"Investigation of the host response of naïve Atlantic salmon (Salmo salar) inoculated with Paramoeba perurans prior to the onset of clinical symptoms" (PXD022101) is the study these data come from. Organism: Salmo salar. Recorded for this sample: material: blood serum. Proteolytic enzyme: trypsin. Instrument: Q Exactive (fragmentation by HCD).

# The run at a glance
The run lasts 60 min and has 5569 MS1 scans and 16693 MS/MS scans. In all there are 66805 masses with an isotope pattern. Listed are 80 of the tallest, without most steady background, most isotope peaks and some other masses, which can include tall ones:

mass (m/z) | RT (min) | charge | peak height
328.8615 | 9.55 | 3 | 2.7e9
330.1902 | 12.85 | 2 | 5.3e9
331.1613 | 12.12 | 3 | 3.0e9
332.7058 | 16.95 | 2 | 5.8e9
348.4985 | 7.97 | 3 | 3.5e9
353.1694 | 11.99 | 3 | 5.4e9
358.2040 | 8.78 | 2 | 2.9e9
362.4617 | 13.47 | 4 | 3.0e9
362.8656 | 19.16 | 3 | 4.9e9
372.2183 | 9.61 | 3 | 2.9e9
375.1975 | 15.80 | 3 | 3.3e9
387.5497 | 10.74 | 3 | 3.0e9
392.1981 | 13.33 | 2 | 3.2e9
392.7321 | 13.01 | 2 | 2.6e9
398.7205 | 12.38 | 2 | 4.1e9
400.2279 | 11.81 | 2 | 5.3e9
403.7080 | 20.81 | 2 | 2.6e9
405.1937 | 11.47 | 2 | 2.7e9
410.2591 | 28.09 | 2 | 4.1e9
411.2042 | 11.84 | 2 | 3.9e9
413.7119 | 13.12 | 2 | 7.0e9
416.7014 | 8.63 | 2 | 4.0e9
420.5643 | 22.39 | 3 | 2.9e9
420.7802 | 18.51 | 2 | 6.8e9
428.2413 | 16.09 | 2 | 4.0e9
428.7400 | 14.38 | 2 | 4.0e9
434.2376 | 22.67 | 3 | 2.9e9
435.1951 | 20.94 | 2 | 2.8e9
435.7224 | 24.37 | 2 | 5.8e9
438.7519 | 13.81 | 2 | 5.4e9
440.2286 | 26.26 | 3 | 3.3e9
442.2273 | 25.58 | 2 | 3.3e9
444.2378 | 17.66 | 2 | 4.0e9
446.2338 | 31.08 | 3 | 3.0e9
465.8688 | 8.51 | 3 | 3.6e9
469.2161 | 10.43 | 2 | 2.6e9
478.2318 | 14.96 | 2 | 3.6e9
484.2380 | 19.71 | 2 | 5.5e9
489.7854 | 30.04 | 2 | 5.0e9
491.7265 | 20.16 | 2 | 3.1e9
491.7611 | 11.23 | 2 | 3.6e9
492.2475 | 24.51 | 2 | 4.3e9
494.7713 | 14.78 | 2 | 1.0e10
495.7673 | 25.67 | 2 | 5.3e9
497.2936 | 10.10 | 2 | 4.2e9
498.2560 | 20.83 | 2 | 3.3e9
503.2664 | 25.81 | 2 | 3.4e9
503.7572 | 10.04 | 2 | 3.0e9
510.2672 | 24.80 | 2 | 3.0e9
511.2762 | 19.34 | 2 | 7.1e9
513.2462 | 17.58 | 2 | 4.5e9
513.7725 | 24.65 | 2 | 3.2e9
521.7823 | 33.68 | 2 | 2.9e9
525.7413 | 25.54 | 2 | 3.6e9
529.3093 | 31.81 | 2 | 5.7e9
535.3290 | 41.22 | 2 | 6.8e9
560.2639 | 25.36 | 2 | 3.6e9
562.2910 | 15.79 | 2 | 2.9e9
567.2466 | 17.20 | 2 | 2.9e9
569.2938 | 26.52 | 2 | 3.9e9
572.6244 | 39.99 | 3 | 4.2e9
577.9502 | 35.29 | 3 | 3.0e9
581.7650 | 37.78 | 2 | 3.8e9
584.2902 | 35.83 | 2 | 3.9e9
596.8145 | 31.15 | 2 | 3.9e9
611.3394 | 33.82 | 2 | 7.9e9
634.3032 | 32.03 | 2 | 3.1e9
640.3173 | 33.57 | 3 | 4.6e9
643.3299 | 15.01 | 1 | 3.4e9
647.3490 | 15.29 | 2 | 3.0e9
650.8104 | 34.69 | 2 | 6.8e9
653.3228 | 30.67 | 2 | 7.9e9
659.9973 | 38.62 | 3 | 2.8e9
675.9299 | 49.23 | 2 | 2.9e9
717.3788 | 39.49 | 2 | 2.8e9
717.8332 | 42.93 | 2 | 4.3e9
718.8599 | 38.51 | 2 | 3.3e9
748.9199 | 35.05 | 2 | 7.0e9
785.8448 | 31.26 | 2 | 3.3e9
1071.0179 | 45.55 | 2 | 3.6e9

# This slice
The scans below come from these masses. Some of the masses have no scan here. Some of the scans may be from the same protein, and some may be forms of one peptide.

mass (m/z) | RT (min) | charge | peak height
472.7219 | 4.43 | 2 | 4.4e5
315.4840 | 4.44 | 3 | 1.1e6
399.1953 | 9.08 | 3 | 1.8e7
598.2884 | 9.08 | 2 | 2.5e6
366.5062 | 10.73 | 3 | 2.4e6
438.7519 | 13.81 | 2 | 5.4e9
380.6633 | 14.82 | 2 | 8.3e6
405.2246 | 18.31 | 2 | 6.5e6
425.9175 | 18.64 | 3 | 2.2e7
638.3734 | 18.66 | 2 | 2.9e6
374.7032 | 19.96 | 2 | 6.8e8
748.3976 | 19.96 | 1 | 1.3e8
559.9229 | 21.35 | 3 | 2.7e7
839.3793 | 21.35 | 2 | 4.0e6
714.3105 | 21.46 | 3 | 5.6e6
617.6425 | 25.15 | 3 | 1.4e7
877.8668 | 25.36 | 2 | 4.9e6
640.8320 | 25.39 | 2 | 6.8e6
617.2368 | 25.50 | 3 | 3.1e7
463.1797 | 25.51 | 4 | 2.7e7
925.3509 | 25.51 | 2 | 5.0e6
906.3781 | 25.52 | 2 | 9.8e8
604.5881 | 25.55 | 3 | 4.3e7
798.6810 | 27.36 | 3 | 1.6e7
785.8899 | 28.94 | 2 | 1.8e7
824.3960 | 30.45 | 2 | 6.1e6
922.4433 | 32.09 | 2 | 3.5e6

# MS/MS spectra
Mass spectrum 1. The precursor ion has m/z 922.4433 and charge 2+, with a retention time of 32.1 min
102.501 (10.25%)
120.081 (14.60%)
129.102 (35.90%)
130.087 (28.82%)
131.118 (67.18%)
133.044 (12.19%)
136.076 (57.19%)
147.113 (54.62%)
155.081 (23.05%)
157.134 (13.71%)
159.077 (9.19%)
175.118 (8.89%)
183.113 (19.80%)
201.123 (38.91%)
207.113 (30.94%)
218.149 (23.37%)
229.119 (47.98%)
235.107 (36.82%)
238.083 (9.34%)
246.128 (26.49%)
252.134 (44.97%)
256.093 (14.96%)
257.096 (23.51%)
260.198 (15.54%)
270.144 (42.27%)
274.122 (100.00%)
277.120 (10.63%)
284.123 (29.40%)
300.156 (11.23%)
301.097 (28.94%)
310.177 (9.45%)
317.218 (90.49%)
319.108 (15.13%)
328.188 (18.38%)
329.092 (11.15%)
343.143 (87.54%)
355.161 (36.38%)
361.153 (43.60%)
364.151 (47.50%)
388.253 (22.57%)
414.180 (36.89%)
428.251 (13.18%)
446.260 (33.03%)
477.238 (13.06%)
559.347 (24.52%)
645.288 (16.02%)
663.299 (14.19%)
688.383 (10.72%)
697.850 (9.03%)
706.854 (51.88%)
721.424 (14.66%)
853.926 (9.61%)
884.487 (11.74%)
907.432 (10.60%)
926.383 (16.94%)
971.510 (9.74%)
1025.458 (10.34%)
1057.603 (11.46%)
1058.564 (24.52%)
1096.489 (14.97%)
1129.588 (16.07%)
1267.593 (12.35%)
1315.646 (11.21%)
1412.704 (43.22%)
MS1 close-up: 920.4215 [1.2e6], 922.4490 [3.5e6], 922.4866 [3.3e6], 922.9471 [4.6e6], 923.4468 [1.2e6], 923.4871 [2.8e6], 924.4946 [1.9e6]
Proposed sequence: LC[+57.0215]SAPGEASSYYAVAVAK
Reliability: 0.99
Alternative assignments: none
Source protein: Serotransferrin-1 (tf1, P80426) (or a close relative)
Peak annotations: 147.113 (y1+) | 218.149 (y2+) | 317.218 (y3+) | 388.253 (y4+) | 721.424 (y7+) | 884.487 (y8+) | 971.510 (y9+) | 1129.588 (y11+) | 1315.646 (y13+) | 1412.704 (y14+) | 706.854 (y14++) | 274.122 (b2+) | 361.153 (b3+) | 129.102 (y1-H2O+) | 130.087 (y1-NH3+) | 201.123 (y2-NH3+) | 697.850 (y14-H2O++) | 343.143 (b3-H2O+) | 414.180 (b4-H2O+) | 246.128 (a2+) | 155.081 (internal PG) | 159.077 (internal SA) | 207.113 (internal YA-CO) | 235.107 (internal YA) | 284.123 (internal PGE) | 301.097 (internal C[+57.0215]SA-H2O) | 319.108 (internal C[+57.0215]SA) | 355.161 (internal APGE) | 133.044 (imm. C(cam)) | 136.076 (imm. Y)

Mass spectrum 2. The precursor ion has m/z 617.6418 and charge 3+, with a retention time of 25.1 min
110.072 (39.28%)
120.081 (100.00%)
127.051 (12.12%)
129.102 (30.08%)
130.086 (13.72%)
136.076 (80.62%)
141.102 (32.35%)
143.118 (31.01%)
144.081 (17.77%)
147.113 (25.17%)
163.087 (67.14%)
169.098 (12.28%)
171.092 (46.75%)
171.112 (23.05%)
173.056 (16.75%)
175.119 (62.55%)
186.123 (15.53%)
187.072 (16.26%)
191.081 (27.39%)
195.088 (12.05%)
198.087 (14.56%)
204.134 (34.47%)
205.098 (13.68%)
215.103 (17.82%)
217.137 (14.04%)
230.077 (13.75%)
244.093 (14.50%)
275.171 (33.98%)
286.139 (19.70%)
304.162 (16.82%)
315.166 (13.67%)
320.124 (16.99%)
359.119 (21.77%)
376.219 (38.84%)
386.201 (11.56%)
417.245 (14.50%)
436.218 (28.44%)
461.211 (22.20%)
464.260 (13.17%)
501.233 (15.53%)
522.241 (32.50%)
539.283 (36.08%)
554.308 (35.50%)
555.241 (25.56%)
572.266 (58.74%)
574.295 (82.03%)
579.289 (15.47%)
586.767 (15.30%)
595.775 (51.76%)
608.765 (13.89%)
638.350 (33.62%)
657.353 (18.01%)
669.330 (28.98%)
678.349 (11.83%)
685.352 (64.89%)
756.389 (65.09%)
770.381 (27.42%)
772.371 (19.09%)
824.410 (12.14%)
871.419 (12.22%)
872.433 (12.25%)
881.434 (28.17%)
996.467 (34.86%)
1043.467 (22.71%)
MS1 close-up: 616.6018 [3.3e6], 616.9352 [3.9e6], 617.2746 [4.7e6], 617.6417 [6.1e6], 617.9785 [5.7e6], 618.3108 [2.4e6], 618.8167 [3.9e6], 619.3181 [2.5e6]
Proposed sequence: K[+57.0215]EADAIAVDGGEVYTAGK
Reliability: 0.55
Alternative assignments: [+57.0215]-KEADAIAVDGGEVYTAGK, probability 0.35; another sequence or form, probability 0.10
Source protein: Serotransferrin-1 (tf1, P80426) (or a close relative)
Peak annotations, assuming the first: 147.113 (y1+) | 204.134 (y2+) | 275.171 (y3+) | 376.219 (y4+) | 539.283 (y5+) | 638.350 (y6+) | 824.410 (y8+) | 881.434 (y9+) | 996.467 (y10+) | 315.166 (b2+) | 386.201 (b3+) | 501.233 (b4+) | 572.266 (b5+) | 685.352 (b6+) | 756.389 (b7+) | 129.102 (y1-H2O+) | 130.086 (y1-NH3+) | 186.123 (y2-H2O+) | 555.241 (b5-NH3+) | 657.353 (a6+) | 230.077 (internal DGG) | 244.093 (internal GGE) | 286.139 (internal AVD) | 359.119 (internal DGGE) | 136.076 (imm. Y)

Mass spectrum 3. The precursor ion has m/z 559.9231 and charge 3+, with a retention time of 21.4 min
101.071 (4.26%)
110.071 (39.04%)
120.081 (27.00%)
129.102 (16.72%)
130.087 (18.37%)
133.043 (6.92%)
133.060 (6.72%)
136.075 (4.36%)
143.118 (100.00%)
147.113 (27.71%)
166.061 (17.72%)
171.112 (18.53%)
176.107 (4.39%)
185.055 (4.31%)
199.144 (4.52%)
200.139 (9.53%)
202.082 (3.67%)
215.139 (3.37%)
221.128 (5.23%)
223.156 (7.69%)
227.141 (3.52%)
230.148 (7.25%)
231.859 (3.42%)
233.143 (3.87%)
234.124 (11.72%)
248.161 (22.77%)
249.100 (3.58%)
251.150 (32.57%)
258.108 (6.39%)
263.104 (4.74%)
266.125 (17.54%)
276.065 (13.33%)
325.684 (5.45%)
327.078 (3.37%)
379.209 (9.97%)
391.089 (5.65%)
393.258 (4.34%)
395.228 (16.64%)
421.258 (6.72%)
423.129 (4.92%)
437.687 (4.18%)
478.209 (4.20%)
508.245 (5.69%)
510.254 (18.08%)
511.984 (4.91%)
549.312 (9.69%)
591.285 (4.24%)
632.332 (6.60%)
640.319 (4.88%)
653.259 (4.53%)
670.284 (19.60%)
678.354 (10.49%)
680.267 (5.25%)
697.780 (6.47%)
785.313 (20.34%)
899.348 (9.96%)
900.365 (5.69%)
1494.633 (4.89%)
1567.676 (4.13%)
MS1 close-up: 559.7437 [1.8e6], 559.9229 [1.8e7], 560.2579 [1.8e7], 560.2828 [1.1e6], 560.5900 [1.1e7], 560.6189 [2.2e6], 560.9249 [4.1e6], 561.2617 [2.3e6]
Proposed sequence: GLIHQETNDC[+57.0215]DFTK
Reliability: 0.99
Alternative assignments: none
Source protein: Serotransferrin-1 (tf1, P80426) (or a close relative)
Peak annotations: 147.113 (y1+) | 248.161 (y2+) | 395.228 (y3+) | 510.254 (y4+) | 670.284 (y5+) | 785.313 (y6+) | 899.348 (y7+) | 697.780 (y11++) | 171.112 (b2+) | 421.258 (b4+) | 549.312 (b5+) | 678.354 (b6+) | 129.102 (y1-H2O+) | 130.087 (y1-NH3+) | 230.148 (y2-H2O+) | 653.259 (y5-NH3+) | 143.118 (a2+) | 393.258 (a4+) | 223.156 (internal IH-CO) | 251.150 (internal IH) | 258.108 (internal QE) | 263.104 (internal DF) | 266.125 (internal HQ) | 276.065 (internal DC[+57.0215]) | 379.209 (internal IHQ) | 391.089 (internal DC[+57.0215]D) | 423.129 (internal C[+57.0215]DF) | 101.071 (imm. Q) | 110.071 (imm. H) | 120.081 (imm. F) | 133.043 (imm. C(cam))

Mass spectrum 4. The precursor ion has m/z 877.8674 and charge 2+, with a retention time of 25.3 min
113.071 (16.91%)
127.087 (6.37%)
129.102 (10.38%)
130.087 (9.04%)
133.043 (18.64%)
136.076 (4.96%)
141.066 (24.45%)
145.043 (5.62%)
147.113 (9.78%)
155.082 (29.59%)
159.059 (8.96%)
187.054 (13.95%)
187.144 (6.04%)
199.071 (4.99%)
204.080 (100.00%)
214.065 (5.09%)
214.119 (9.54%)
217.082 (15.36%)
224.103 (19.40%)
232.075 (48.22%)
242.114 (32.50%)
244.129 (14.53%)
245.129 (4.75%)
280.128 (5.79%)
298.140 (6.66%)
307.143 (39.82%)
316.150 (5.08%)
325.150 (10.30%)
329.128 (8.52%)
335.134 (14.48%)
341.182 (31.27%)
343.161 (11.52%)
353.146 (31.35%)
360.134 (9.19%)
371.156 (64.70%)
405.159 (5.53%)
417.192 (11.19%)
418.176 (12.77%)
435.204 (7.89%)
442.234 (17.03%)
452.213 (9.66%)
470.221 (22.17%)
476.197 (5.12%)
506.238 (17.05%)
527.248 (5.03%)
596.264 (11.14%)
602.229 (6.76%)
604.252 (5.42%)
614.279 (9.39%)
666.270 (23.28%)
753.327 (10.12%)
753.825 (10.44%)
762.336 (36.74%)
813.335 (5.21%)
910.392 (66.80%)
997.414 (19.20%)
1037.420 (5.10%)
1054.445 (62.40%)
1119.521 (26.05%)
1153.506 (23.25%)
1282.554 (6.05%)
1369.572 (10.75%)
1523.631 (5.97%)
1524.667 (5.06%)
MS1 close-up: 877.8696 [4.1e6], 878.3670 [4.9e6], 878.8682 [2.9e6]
Proposed sequence: C[+57.0215]APGSEVGSPFC[+57.0215]AQC[+57.0215]K
Reliability: 0.99
Alternative assignments: none
Source protein: Serotransferrin-1 (tf1, P80426) (or a close relative)
Peak annotations: 147.113 (y1+) | 307.143 (y2+) | 435.204 (y3+) | 506.238 (y4+) | 666.270 (y5+) | 813.335 (y6+) | 910.392 (y7+) | 997.414 (y8+) | 1054.445 (y9+) | 1153.506 (y10+) | 1282.554 (y11+) | 762.336 (y14++) | 232.075 (b2+) | 329.128 (b3+) | 602.229 (b6+) | 129.102 (y1-H2O+) | 130.087 (y1-NH3+) | 417.192 (y3-H2O+) | 418.176 (y3-NH3+) | 1037.420 (y9-NH3+) | 753.327 (y14-H2O++) | 753.825 (y14-NH3++) | 214.065 (b2-H2O+) | 133.043 (a1+) | 204.080 (a2+) | 127.087 (internal PG-CO) | 155.082 (internal PG) | 199.071 (internal SE-H2O) | 217.082 (internal SE) | 224.103 (internal PGS-H2O) | 242.114 (internal PGS) | 244.129 (internal VGS) | 245.129 (internal PF) | 298.140 (internal SEV-H2O) | 316.150 (internal SEV) | 341.182 (internal VGSP) | 360.134 (internal C[+57.0215]AQ) | 371.156 (internal PGSE) | 405.159 (internal PFC[+57.0215]) | 470.221 (internal PGSEV) | 476.197 (internal PFC[+57.0215]A) | 527.248 (internal PGSEVG) | 604.252 (internal PFC[+57.0215]AQ)

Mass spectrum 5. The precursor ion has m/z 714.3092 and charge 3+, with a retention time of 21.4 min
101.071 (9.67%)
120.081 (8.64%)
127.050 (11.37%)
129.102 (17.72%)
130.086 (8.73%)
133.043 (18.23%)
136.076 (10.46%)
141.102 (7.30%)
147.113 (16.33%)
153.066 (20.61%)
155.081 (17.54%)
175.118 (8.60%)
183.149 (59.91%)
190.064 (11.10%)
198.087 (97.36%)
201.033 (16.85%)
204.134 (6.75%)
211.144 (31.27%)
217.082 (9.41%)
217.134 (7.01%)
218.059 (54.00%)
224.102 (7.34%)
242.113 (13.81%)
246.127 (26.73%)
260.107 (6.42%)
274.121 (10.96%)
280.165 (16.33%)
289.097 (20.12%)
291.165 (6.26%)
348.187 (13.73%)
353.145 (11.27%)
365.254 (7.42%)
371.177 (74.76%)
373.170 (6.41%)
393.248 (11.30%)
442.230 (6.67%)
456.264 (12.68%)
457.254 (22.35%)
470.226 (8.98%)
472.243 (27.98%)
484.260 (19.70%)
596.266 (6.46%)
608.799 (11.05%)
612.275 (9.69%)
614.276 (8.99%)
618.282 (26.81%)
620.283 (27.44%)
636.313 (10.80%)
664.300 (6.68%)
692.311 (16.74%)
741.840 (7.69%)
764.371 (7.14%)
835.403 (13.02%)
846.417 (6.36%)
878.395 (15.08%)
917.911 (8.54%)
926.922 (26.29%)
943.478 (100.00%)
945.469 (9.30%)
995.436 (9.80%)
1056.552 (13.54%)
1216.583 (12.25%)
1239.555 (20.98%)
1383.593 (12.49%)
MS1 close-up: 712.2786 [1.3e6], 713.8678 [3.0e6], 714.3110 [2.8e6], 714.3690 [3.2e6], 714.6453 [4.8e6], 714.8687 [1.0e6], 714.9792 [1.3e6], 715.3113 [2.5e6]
Proposed sequence: GC[+57.0215]APGSEVGSPFC[+57.0215]AQC[+57.0215]KGSGK
Reliability: 0.99
Alternative assignments: none
Source protein: Serotransferrin-1 (tf1, P80426) (or a close relative)
Peak annotations: 147.113 (y1+) | 204.134 (y2+) | 291.165 (y3+) | 348.187 (y4+) | 636.313 (y6+) | 764.371 (y7+) | 835.403 (y8+) | 995.436 (y9+) | 1239.555 (y11+) | 620.283 (y11++) | 692.311 (y13++) | 741.840 (y14++) | 878.395 (y17++) | 926.922 (y18++) | 618.282 (y18+++) | 218.059 (b2+) | 289.097 (b3+) | 129.102 (y1-H2O+) | 130.086 (y1-NH3+) | 917.911 (y18-H2O++) | 190.064 (a2+) | 224.102 (internal PGS-H2O) | 242.113 (internal PGS) | 373.170 (internal GSEV) | 470.226 (internal PGSEV) | 101.071 (imm. Q) | 120.081 (imm. F) | 133.043 (imm. C(cam))

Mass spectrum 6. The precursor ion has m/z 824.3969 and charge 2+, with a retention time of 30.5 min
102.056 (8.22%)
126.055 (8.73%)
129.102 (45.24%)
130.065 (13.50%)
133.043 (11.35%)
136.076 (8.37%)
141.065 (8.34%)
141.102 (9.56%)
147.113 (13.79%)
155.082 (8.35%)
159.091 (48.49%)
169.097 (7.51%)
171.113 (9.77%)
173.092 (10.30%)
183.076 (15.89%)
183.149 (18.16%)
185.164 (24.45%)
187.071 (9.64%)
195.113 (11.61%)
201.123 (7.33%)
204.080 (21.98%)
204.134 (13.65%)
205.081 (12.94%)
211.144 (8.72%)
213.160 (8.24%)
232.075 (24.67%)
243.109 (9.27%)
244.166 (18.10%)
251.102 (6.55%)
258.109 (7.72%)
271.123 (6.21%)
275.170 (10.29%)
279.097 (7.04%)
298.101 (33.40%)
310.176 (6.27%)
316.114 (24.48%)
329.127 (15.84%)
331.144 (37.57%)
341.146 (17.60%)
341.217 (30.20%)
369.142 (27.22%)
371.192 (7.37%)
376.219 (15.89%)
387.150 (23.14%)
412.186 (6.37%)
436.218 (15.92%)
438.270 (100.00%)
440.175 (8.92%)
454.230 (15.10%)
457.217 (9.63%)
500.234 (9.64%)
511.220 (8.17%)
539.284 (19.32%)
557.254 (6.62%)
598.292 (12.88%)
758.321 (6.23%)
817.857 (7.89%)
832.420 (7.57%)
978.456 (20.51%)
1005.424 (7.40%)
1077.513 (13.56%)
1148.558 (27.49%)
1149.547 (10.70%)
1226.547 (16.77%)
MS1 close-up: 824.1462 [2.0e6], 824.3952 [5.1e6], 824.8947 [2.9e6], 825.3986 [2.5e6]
Proposed sequence: EADAIAVD[-18.0106]GGEVYTAGK
Reliability: 0.70
Alternative assignments: EADAIAVDGGE[-18.0106]VYTAGK, probability 0.15; another sequence or form, probability 0.15
Source protein: Serotransferrin-1 (tf1, P80426) (or a close relative)
Peak annotations, assuming the first: 147.113 (y1+) | 204.134 (y2+) | 275.170 (y3+) | 376.219 (y4+) | 539.284 (y5+) | 978.456 (y10+) | 1077.513 (y11+) | 1148.558 (y12+) | 316.114 (b3+) | 387.150 (b4+) | 500.234 (b5+) | 129.102 (y1-H2O+) | 183.076 (b2-H2O+) | 298.101 (b3-H2O+) | 369.142 (b4-H2O+) | 102.056 (a1+) | 173.092 (a2+) | 258.109 (internal ADA) | 371.192 (internal ADAI) | 136.076 (imm. Y)

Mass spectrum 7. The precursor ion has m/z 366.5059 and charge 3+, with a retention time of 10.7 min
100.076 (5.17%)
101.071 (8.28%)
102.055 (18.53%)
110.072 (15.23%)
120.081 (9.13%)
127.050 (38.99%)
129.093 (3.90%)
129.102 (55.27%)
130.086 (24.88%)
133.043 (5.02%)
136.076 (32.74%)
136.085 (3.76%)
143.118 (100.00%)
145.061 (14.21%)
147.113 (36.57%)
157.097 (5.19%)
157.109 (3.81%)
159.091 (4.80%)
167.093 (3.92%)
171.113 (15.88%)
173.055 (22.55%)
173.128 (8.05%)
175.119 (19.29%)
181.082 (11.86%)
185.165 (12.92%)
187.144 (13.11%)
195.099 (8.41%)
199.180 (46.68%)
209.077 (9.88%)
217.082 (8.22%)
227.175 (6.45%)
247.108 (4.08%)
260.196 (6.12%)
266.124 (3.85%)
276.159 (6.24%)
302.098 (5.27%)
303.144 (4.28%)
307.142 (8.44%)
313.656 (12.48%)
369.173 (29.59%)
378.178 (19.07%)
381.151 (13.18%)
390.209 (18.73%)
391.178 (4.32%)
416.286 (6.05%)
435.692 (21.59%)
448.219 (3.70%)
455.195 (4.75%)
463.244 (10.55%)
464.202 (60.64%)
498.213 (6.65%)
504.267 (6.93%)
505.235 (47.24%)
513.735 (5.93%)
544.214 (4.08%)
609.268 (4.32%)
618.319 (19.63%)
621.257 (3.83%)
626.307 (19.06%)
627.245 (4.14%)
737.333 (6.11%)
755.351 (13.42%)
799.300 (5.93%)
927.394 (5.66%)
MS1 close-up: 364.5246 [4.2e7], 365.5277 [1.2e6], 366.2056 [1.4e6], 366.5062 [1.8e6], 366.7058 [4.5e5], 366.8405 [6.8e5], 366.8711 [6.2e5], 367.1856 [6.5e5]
Proposed sequence: AVGDEYRC[+57.0215]K
Reliability: 0.99
Alternative assignments: none
Source protein: Serotransferrin-1 (tf1, P80426)
Peak annotations: 147.113 (y1+) | 307.142 (y2+) | 463.244 (y3+) | 626.307 (y4+) | 313.656 (y4++) | 755.351 (y5+) | 378.178 (y5++) | 435.692 (y6++) | 927.394 (y7+) | 464.202 (y7++) | 513.735 (y8++) | 171.113 (b2+) | 129.102 (y1-H2O+) | 130.086 (y1-NH3+) | 737.333 (y5-H2O+) | 369.173 (y5-H2O++) | 455.195 (y7-H2O++) | 143.118 (a2+) | 145.061 (internal GD-CO) | 157.097 (internal VG) | 173.055 (internal GD) | 302.098 (internal GDE) | 102.055 (imm. E) | 133.043 (imm. C(cam)) | 136.076 (imm. Y)

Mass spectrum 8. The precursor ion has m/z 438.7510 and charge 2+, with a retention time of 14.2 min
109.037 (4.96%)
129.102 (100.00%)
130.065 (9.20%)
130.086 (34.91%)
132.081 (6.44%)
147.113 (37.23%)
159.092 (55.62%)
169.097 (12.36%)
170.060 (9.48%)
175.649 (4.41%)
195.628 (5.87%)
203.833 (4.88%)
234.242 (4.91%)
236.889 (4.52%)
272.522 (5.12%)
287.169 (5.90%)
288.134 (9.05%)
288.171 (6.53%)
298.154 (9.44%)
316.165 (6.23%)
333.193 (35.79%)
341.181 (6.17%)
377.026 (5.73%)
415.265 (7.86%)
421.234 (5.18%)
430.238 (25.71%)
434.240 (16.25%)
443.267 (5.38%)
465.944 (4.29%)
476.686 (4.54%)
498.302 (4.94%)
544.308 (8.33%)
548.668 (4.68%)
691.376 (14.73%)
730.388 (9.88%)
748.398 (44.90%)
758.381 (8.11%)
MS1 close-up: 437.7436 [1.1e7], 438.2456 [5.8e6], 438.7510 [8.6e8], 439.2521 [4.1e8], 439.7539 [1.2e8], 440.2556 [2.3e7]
Proposed sequence: KGSGLTWK
Reliability: 0.99
Alternative assignments: none
Source protein: Serotransferrin-1 (tf1, P80426) (or a close relative)
Peak annotations: 147.113 (y1+) | 333.193 (y2+) | 434.240 (y3+) | 691.376 (y6+) | 748.398 (y7+) | 544.308 (b6+) | 730.388 (b7+) | 129.102 (y1-H2O+) | 130.086 (y1-NH3+) | 316.165 (y2-NH3+) | 169.097 (b2-NH3+) | 430.238 (precursor-NH3++) | 288.134 (internal TW) | 159.092 (imm. W)

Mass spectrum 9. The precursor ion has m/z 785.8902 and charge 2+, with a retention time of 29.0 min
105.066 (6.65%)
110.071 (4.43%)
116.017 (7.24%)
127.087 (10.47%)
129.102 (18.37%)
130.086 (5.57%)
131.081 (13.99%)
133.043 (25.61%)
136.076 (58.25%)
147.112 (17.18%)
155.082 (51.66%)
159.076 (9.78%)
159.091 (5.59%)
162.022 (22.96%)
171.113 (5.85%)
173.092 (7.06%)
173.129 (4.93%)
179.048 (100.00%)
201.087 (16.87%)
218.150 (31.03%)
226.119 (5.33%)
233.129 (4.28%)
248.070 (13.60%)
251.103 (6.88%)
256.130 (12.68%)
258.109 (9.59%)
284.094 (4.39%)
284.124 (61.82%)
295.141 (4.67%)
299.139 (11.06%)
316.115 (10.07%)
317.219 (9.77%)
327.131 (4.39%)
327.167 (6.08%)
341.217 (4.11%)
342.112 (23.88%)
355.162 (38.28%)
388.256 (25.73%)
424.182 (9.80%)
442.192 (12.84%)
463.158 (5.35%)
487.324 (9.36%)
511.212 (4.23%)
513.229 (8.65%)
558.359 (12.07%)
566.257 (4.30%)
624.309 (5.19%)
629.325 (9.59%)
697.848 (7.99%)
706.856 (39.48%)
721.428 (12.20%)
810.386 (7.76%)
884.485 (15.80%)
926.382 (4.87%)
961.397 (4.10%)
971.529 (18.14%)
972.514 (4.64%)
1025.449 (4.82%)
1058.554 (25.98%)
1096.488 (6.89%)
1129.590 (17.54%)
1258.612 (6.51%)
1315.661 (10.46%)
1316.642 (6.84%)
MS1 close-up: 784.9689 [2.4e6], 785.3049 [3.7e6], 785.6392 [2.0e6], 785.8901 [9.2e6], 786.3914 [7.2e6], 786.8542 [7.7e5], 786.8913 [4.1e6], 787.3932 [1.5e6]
Compared with scan 1, this peptide measures about 273.11 Da lighter. Recurring here: that scan's y3+, y4+, y7+, y8+, y9+, y11+, y13+ and y14++.
Proposed sequence: SAPGEASSYYAVAVAK
Reliability: 0.99
Alternative assignments: none
Source protein: Serotransferrin-1 (tf1, P80426) (or a close relative)
Peak annotations: 147.112 (y1+) | 218.150 (y2+) | 317.219 (y3+) | 388.256 (y4+) | 487.324 (y5+) | 558.359 (y6+) | 721.428 (y7+) | 884.485 (y8+) | 971.529 (y9+) | 1058.554 (y10+) | 1129.590 (y11+) | 1315.661 (y13+) | 706.856 (y14++) | 159.076 (b2+) | 256.130 (b3+) | 442.192 (b5+) | 513.229 (b6+) | 129.102 (y1-H2O+) | 130.086 (y1-NH3+) | 697.848 (y14-H2O++) | 295.141 (b4-H2O+) | 424.182 (b5-H2O+) | 131.081 (a2+) | 127.087 (internal PG-CO) | 155.082 (internal PG) | 171.113 (internal AV) | 173.092 (internal EA-CO) | 201.087 (internal EA) | 226.119 (internal APG) | 251.103 (internal SY) | 258.109 (internal GEA) | 284.124 (internal PGE) | 299.139 (internal YY-CO) | 327.131 (internal YY) | 341.217 (internal AVAV) | 355.162 (internal APGE) | 136.076 (imm. Y)

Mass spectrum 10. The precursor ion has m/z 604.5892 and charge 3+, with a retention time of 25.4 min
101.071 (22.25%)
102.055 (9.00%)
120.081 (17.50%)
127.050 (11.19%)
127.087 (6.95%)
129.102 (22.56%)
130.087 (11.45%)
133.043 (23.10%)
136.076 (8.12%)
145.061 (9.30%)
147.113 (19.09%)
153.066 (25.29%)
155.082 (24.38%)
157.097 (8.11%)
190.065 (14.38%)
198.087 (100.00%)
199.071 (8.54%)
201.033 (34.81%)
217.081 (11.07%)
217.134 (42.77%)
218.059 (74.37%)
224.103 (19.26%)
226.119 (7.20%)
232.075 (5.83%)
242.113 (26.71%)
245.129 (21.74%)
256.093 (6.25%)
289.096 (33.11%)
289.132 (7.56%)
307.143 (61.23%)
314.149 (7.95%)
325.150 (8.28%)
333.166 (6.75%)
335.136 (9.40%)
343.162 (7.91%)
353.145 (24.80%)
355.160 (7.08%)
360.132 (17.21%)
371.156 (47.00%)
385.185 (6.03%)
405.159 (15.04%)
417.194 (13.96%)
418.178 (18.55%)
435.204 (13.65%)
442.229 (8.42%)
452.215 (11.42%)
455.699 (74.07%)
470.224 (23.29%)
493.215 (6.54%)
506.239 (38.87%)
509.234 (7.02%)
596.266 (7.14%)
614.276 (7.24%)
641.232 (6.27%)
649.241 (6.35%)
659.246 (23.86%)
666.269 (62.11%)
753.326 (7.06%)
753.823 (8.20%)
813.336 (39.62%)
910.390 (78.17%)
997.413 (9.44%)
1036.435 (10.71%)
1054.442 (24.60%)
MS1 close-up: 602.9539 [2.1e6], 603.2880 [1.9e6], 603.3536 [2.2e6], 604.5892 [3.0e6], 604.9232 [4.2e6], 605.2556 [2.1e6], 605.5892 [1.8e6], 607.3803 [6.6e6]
Relative to scan 4, this peptide measures about 57.03 Da heavier. The peaks in common include that scan's y2+, y3+, y4+, y5+, y6+, y7+, y8+ and y9+. Moved by the same mass: scan 4's b2+ to 289.096 (b3+ here), b6+ to 659.246 (b7+ here).
Proposed sequence: GC[+57.0215]APGSEVGSPFC[+57.0215]AQC[+57.0215]K
Reliability: 0.99
Alternative assignments: none
Source protein: Serotransferrin-1 (tf1, P80426) (or a close relative)
Peak annotations: 147.113 (y1+) | 307.143 (y2+) | 435.204 (y3+) | 506.239 (y4+) | 666.269 (y5+) | 813.336 (y6+) | 910.390 (y7+) | 455.699 (y7++) | 997.413 (y8+) | 1054.442 (y9+) | 218.059 (b2+) | 289.096 (b3+) | 659.246 (b7+) | 129.102 (y1-H2O+) | 130.087 (y1-NH3+) | 289.132 (y2-H2O+) | 417.194 (y3-H2O+) | 418.178 (y3-NH3+) | 649.241 (y5-NH3+) | 1036.435 (y9-H2O+) | 753.326 (y14-H2O++) | 753.823 (y14-NH3++) | 641.232 (b7-H2O+) | 190.065 (a2+) | 127.050 (internal GS-H2O) | 127.087 (internal PG-CO) | 145.061 (internal GS) | 155.082 (internal PG) | 157.097 (internal VG) | 199.071 (internal SE-H2O) | 217.081 (internal SE) | 217.134 (internal PF-CO) | 224.103 (internal PGS-H2O) | 226.119 (internal APG) | 232.075 (internal C[+57.0215]A) | 242.113 (internal PGS) | 245.129 (internal PF) | 360.132 (internal C[+57.0215]AQ) | 371.156 (internal PGSE) | 405.159 (internal PFC[+57.0215]) | 470.224 (internal PGSEV) | 101.071 (imm. Q) | 102.055 (imm. E) | 120.081 (imm. F) | 133.043 (imm. C(cam))

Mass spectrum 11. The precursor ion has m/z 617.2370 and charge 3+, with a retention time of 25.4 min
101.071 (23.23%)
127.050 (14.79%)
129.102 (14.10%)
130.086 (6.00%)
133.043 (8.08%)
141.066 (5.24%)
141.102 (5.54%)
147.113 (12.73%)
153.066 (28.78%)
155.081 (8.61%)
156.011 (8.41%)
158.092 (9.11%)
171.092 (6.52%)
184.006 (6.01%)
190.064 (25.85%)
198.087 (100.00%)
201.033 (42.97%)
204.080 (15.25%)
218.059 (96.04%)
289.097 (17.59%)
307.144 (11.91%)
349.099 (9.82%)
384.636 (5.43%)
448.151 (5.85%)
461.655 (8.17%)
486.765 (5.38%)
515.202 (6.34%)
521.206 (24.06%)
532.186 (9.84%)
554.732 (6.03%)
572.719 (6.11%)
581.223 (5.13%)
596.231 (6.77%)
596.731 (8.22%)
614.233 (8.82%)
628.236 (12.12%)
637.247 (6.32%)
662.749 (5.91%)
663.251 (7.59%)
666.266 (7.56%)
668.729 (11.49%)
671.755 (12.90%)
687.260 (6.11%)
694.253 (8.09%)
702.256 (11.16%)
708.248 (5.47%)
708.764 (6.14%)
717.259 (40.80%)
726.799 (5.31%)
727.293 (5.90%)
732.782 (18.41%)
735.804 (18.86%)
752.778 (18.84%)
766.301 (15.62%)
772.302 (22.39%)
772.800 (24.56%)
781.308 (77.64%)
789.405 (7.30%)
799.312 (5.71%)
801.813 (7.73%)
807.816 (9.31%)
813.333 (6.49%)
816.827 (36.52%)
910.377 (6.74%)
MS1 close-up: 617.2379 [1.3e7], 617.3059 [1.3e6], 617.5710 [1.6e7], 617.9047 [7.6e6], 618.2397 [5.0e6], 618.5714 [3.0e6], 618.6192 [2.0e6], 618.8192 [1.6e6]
Against scan 10, this peptide measures about 37.94 Da heavier. Shared peaks include that scan's b2+, b3+, y1+, y2+, y5+ and y6+.
Proposed sequence: GC[+57.0215]APGSEVGSPFC[+57.0215]AQC[+57.0215]K + a calcium ion in place of two protons (+37.947 Da) (site open)
Reliability: 0.90
Alternative assignments: none
Source protein: Serotransferrin-1 (tf1, P80426) (or a close relative)
Peak annotations: 147.113 (y1+) | 307.144 (y2+) | 666.266 (y5+) | 813.333 (y6+) | 732.782 (y13++) | 781.308 (y14++) | 521.206 (y14+++) | 816.827 (y15++) | 218.059 (b2+) | 289.097 (b3+) | 129.102 (y1-H2O+) | 130.086 (y1-NH3+) | 772.302 (y14-H2O++) | 772.800 (y14-NH3++) | 807.816 (y15-H2O++) | 190.064 (a2+) | 101.071 (imm. Q) | 133.043 (imm. C(cam))

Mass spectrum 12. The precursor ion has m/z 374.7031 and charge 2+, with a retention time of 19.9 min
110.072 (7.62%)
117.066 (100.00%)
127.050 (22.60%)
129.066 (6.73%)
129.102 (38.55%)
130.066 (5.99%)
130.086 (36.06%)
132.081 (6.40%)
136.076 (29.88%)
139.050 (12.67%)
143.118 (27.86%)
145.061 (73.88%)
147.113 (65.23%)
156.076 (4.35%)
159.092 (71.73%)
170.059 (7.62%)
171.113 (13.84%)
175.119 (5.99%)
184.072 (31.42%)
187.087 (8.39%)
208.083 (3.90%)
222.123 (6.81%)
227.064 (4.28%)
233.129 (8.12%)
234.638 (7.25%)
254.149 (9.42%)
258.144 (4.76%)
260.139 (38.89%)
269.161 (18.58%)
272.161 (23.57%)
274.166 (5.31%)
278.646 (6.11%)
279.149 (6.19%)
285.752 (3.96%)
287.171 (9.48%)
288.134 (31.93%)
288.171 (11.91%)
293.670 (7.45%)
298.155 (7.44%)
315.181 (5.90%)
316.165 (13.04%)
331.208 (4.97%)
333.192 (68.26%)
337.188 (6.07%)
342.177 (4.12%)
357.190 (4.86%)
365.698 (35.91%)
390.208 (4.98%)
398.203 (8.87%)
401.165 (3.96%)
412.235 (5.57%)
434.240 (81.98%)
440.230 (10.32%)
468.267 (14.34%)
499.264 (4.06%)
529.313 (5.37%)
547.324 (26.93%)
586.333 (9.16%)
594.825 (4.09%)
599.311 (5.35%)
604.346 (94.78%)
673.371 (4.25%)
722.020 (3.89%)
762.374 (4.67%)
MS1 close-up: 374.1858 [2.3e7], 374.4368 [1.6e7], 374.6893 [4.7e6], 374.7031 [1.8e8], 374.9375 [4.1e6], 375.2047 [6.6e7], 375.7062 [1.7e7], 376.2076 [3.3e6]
Compared with scan 8, this peptide measures about 128.10 Da lighter. Recurring here: scan 8's y1+, y2+ and y3+.
Proposed sequence: GSGLTWK
Reliability: 0.85
Alternative assignments: another sequence or form, probability 0.15
Source protein: Serotransferrin-1 (tf1, P80426) (or a close relative)
Peak annotations: 147.113 (y1+) | 333.192 (y2+) | 434.240 (y3+) | 547.324 (y4+) | 274.166 (y4++) | 604.346 (y5+) | 145.061 (b2+) | 129.102 (y1-H2O+) | 130.086 (y1-NH3+) | 315.181 (y2-H2O+) | 316.165 (y2-NH3+) | 529.313 (y4-H2O+) | 586.333 (y5-H2O+) | 293.670 (y5-H2O++) | 673.371 (y6-H2O+) | 337.188 (y6-H2O++) | 127.050 (b2-H2O+) | 184.072 (b3-H2O+) | 398.203 (b5-H2O+) | 117.066 (a2+) | 365.698 (precursor-H2O++) | 143.118 (internal GL-CO) | 171.113 (internal GL) | 254.149 (internal GLT-H2O) | 258.144 (internal SGL) | 260.139 (internal TW-CO) | 272.161 (internal GLT) | 288.134 (internal TW) | 159.092 (imm. W)
Apparently also in the isolation window: VKEDYPYMHGVR, charge 4, m/z 374.19; its peaks: 175.119 (y1+) | 331.208 (y3+) | 468.267 (y4+) | 599.311 (y5+) | 762.374 (y6+)

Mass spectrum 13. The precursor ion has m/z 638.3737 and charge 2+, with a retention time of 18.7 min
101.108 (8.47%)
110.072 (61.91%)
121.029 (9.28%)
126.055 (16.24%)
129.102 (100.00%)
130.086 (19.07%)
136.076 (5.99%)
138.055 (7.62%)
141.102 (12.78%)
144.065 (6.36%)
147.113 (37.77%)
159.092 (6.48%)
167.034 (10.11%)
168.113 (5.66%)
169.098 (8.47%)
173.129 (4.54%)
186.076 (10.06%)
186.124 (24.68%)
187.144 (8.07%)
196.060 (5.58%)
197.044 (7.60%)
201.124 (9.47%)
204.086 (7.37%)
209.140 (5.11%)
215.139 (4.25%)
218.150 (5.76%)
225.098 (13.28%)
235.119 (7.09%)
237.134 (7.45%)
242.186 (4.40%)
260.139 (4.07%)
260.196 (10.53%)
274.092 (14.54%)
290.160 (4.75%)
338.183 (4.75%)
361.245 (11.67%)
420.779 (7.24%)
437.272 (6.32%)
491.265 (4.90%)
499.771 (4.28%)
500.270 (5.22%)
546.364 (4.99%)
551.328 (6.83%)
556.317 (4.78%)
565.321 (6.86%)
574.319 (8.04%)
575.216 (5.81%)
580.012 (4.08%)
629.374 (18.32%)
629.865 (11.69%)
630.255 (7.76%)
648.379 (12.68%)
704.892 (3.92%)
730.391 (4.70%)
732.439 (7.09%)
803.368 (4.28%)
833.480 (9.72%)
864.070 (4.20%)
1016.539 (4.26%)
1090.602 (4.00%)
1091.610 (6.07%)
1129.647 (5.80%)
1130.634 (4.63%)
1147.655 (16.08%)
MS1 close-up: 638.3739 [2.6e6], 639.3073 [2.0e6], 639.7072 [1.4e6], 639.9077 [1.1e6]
Relative to scan 8, this peptide measures about 399.25 Da heavier. The peaks in common include scan 8's b7+ and y1+. Moved by the same mass: scan 8's y2+ to 732.439 (y5+ here), y3+ to 833.480 (y6+ here), y7+ to 1147.655 (y10+ here).
Proposed sequence: KGSGLTWK[+57.0215]TLK
Reliability: 0.90
Alternative assignments: none
Source protein: Serotransferrin-1 (tf1, P80426) (or a close relative)
Peak annotations: 147.113 (y1+) | 260.196 (y2+) | 361.245 (y3+) | 546.364 (y4+) | 732.439 (y5+) | 833.480 (y6+) | 1147.655 (y10+) | 574.319 (y10++) | 186.124 (b2+) | 730.391 (b7+) | 1016.539 (b9+) | 1129.647 (b10+) | 565.321 (b10++) | 129.102 (y1-H2O+) | 130.086 (y1-NH3+) | 242.186 (y2-H2O+) | 1130.634 (y10-NH3+) | 168.113 (b2-H2O+) | 169.098 (b2-NH3+) | 499.771 (b9-H2O++) | 500.270 (b9-NH3++) | 556.317 (b10-H2O++) | 101.108 (a1+) | 629.374 (precursor-H2O++) | 629.865 (precursor-NH3++) | 159.092 (imm. W)

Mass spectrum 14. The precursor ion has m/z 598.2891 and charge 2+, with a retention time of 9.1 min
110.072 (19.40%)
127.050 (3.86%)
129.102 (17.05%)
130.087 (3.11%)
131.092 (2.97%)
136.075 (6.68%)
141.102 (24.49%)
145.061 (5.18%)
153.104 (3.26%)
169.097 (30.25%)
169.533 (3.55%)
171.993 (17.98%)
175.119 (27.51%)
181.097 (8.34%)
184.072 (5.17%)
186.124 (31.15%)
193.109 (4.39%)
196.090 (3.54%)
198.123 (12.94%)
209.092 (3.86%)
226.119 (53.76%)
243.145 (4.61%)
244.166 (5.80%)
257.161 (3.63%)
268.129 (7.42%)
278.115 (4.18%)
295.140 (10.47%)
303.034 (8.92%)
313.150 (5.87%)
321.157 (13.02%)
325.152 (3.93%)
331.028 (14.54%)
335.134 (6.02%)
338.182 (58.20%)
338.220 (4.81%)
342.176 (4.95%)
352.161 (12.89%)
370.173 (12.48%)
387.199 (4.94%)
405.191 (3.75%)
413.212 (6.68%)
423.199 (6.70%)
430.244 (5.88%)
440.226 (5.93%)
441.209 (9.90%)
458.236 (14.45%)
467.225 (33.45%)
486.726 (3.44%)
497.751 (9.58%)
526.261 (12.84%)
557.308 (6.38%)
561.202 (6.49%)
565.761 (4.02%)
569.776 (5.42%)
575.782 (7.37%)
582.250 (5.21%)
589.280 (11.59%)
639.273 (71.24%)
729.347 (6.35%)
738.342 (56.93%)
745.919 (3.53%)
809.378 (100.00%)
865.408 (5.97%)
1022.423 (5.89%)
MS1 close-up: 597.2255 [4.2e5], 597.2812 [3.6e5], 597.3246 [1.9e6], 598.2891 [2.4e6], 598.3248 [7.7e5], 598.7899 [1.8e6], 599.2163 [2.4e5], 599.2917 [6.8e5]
Proposed sequence: GSGK[+57.0215]AVGDEYR
Reliability: 0.90
Alternative assignments: none
Source protein: Serotransferrin-1 (tf1, P80426)
Peak annotations: 175.119 (y1+) | 338.182 (y2+) | 467.225 (y3+) | 582.250 (y4+) | 639.273 (y5+) | 738.342 (y6+) | 809.378 (y7+) | 405.191 (y7++) | 497.751 (y8++) | 526.261 (y9++) | 569.776 (y10++) | 145.061 (b2+) | 387.199 (b4+) | 458.236 (b5+) | 557.308 (b6+) | 729.347 (b8+) | 321.157 (y2-NH3+) | 127.050 (b2-H2O+) | 184.072 (b3-H2O+) | 370.173 (b4-NH3+) | 440.226 (b5-H2O+) | 441.209 (b5-NH3+) | 430.244 (a5+) | 589.280 (precursor-H2O++) | 243.145 (internal GK[+57.0215]) | 257.161 (internal K[+57.0215]A) | 136.075 (imm. Y)

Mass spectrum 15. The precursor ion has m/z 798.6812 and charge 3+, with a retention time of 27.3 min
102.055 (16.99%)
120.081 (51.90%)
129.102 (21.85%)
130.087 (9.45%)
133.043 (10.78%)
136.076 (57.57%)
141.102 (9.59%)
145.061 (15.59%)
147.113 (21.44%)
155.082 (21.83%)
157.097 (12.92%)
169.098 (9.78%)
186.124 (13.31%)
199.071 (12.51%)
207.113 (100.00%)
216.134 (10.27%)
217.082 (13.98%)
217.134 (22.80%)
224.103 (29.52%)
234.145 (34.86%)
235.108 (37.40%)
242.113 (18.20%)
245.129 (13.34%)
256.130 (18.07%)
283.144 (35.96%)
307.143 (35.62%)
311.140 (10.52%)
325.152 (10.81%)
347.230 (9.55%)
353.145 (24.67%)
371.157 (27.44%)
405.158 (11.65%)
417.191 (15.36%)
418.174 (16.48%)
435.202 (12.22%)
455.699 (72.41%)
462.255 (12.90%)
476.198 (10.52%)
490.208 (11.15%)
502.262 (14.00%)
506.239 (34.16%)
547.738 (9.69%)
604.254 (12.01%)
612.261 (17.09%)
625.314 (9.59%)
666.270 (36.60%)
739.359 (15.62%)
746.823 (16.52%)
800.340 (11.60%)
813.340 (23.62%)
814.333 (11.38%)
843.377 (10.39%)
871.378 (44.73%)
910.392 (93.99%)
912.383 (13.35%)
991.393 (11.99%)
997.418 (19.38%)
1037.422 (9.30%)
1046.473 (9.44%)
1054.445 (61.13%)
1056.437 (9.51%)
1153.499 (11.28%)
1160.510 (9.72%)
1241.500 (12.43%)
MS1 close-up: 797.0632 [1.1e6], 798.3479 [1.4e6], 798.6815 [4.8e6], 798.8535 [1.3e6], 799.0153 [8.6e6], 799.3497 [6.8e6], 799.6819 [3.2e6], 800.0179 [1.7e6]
Against scan 10, this peptide measures about 582.28 Da heavier. The peaks in common include that scan's y3+, y4+, y5+, y6+, y7+, y7++, y8+ and y9+. Shifted by that mass: that scan's b2+ to 800.340 (b6+ here), b3+ to 871.378 (b7+ here).
Proposed sequence: YFSK[+57.0215]GC[+57.0215]APGSEVGSPFC[+57.0215]AQC[+57.0215]K
Reliability: 0.65
Alternative assignments: [+57.0215]-YFSKGC[+57.0215]APGSEVGSPFC[+57.0215]AQC[+57.0215]K, probability 0.05; another sequence or form, probability 0.30
Source protein: Serotransferrin-1 (tf1, P80426) (or a close relative), if the peptide is right
Peak annotations, assuming the first: 147.113 (y1+) | 307.143 (y2+) | 435.202 (y3+) | 506.239 (y4+) | 666.270 (y5+) | 813.340 (y6+) | 910.392 (y7+) | 455.699 (y7++) | 997.418 (y8+) | 1054.445 (y9+) | 311.140 (b2+) | 800.340 (b6+) | 871.378 (b7+) | 129.102 (y1-H2O+) | 130.087 (y1-NH3+) | 417.191 (y3-H2O+) | 418.174 (y3-NH3+) | 490.208 (y8-H2O++) | 1037.422 (y9-NH3+) | 547.738 (b10-H2O++) | 612.261 (b11-H2O++) | 283.144 (a2+) | 843.377 (a7+) | 141.102 (internal AP-CO) | 145.061 (internal GS) | 155.082 (internal PG) | 157.097 (internal VG) | 169.098 (internal AP) | 199.071 (internal SE-H2O) | 207.113 (internal FS-CO) | 217.082 (internal SE) | 217.134 (internal PF-CO) | 224.103 (internal PGS-H2O) | 235.108 (internal FS) | 242.113 (internal PGS) | 245.129 (internal PF) | 371.157 (internal PGSE) | 405.158 (internal PFC[+57.0215]) | 476.198 (internal PFC[+57.0215]A) | 604.254 (internal PFC[+57.0215]AQ) | 102.055 (imm. E) | 120.081 (imm. F) | 133.043 (imm. C(cam)) | 136.076 (imm. Y)

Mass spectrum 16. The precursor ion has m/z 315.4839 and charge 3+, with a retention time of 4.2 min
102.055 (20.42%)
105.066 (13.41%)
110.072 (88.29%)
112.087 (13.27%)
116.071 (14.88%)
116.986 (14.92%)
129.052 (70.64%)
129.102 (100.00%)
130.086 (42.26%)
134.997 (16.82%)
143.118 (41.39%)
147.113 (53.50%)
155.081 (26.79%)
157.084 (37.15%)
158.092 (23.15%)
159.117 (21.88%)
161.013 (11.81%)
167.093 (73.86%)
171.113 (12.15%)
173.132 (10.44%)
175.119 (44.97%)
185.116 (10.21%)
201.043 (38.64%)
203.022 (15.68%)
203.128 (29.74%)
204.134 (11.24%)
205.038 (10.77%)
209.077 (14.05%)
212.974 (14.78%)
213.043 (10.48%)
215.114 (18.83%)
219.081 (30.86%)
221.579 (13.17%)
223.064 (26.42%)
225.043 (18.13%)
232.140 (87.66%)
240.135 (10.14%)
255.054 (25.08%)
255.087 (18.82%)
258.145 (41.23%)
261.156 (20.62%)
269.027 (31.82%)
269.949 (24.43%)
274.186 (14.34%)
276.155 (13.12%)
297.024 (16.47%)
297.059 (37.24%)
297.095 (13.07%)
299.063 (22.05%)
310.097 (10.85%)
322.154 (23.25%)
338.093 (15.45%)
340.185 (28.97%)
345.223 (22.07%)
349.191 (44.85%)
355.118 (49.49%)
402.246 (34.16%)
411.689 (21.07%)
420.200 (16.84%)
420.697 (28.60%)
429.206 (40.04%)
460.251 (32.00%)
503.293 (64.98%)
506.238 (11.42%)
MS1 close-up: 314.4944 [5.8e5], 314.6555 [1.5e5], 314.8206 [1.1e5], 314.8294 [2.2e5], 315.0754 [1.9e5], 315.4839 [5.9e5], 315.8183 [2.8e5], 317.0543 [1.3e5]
Proposed sequence: SC[+57.0215]H[+57.0215]TGLGR
Reliability: 0.90
Alternative assignments: none
Source protein: Serotransferrin-1 (tf1, P80426) (or a close relative)
Peak annotations: 175.119 (y1+) | 232.140 (y2+) | 345.223 (y3+) | 402.246 (y4+) | 503.293 (y5+) | 349.191 (y6++) | 429.206 (y7++) | 221.579 (b3++) | 158.092 (y1-NH3+) | 215.114 (y2-NH3+) | 340.185 (y6-H2O++) | 420.200 (y7-H2O++) | 420.697 (y7-NH3++) | 110.072 (imm. H) | 112.087 (imm. R-NH3)

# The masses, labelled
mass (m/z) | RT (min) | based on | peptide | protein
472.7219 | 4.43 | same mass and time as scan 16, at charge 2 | SC[+57.0215]H[+57.0215]TGLGR | tf1 (or a close relative)
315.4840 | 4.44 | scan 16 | SC[+57.0215]H[+57.0215]TGLGR | tf1 (or a close relative)
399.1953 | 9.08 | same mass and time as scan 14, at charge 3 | GSGK[+57.0215]AVGDEYR | tf1
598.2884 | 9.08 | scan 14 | GSGK[+57.0215]AVGDEYR | tf1
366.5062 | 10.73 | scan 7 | AVGDEYRC[+57.0215]K | tf1
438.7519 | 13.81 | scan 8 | KGSGLTWK | tf1 (or a close relative)
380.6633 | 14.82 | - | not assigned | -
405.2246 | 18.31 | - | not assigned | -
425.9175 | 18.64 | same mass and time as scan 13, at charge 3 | KGSGLTWK[+57.0215]TLK | tf1 (or a close relative)
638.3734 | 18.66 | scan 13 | KGSGLTWK[+57.0215]TLK | tf1 (or a close relative)
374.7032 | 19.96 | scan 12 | GSGLTWK | tf1 (or a close relative)
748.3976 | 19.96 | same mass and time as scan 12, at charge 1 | GSGLTWK | tf1 (or a close relative)
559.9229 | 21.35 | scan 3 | GLIHQETNDC[+57.0215]DFTK | tf1 (or a close relative)
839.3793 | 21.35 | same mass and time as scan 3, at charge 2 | GLIHQETNDC[+57.0215]DFTK | tf1 (or a close relative)
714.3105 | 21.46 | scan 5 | GC[+57.0215]APGSEVGSPFC[+57.0215]AQC[+57.0215]KGSGK | tf1 (or a close relative)
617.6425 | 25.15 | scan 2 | K[+57.0215]EADAIAVDGGEVYTAGK (site uncertain) | tf1 (or a close relative)
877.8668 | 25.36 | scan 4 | C[+57.0215]APGSEVGSPFC[+57.0215]AQC[+57.0215]K | tf1 (or a close relative)
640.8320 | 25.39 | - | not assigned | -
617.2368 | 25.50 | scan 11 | GC[+57.0215]APGSEVGSPFC[+57.0215]AQC[+57.0215]K with a calcium ion in place of two protons (+37.947 Da) (unlocalised) | tf1 (or a close relative)
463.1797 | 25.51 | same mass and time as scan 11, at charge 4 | GC[+57.0215]APGSEVGSPFC[+57.0215]AQC[+57.0215]K with a calcium ion in place of two protons (+37.947 Da); the site is not settled | tf1 (or a close relative)
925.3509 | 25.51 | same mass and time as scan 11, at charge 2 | GC[+57.0215]APGSEVGSPFC[+57.0215]AQC[+57.0215]K plus a calcium ion in place of two protons (+37.947 Da), site not determined | tf1 (or a close relative)
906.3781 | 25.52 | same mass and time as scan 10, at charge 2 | GC[+57.0215]APGSEVGSPFC[+57.0215]AQC[+57.0215]K | tf1 (or a close relative)
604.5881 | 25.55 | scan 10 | GC[+57.0215]APGSEVGSPFC[+57.0215]AQC[+57.0215]K | tf1 (or a close relative)
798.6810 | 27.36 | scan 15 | YFSK[+57.0215]GC[+57.0215]APGSEVGSPFC[+57.0215]AQC[+57.0215]K (uncertain) | tf1 (or a close relative), if the peptide is right
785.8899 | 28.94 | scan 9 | SAPGEASSYYAVAVAK | tf1 (or a close relative)
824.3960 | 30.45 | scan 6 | EADAIAVD[-18.0106]GGEVYTAGK (site uncertain) | tf1 (or a close relative)
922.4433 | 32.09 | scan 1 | LC[+57.0215]SAPGEASSYYAVAVAK | tf1 (or a close relative)

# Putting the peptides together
- Scans 1, 2, 3, 4, 5, 6, 7, 8, 9, 10, 11, 12, 13, 14 and 16: 14 peptides of Serotransferrin-1 (tf1, P80426). These scans cover residues 386-403, 418-446, 450-457, 466-479 and 484-513 of its 690 residues. 12 of the peptides could also come from a close relative. Scan 15 may belong here too.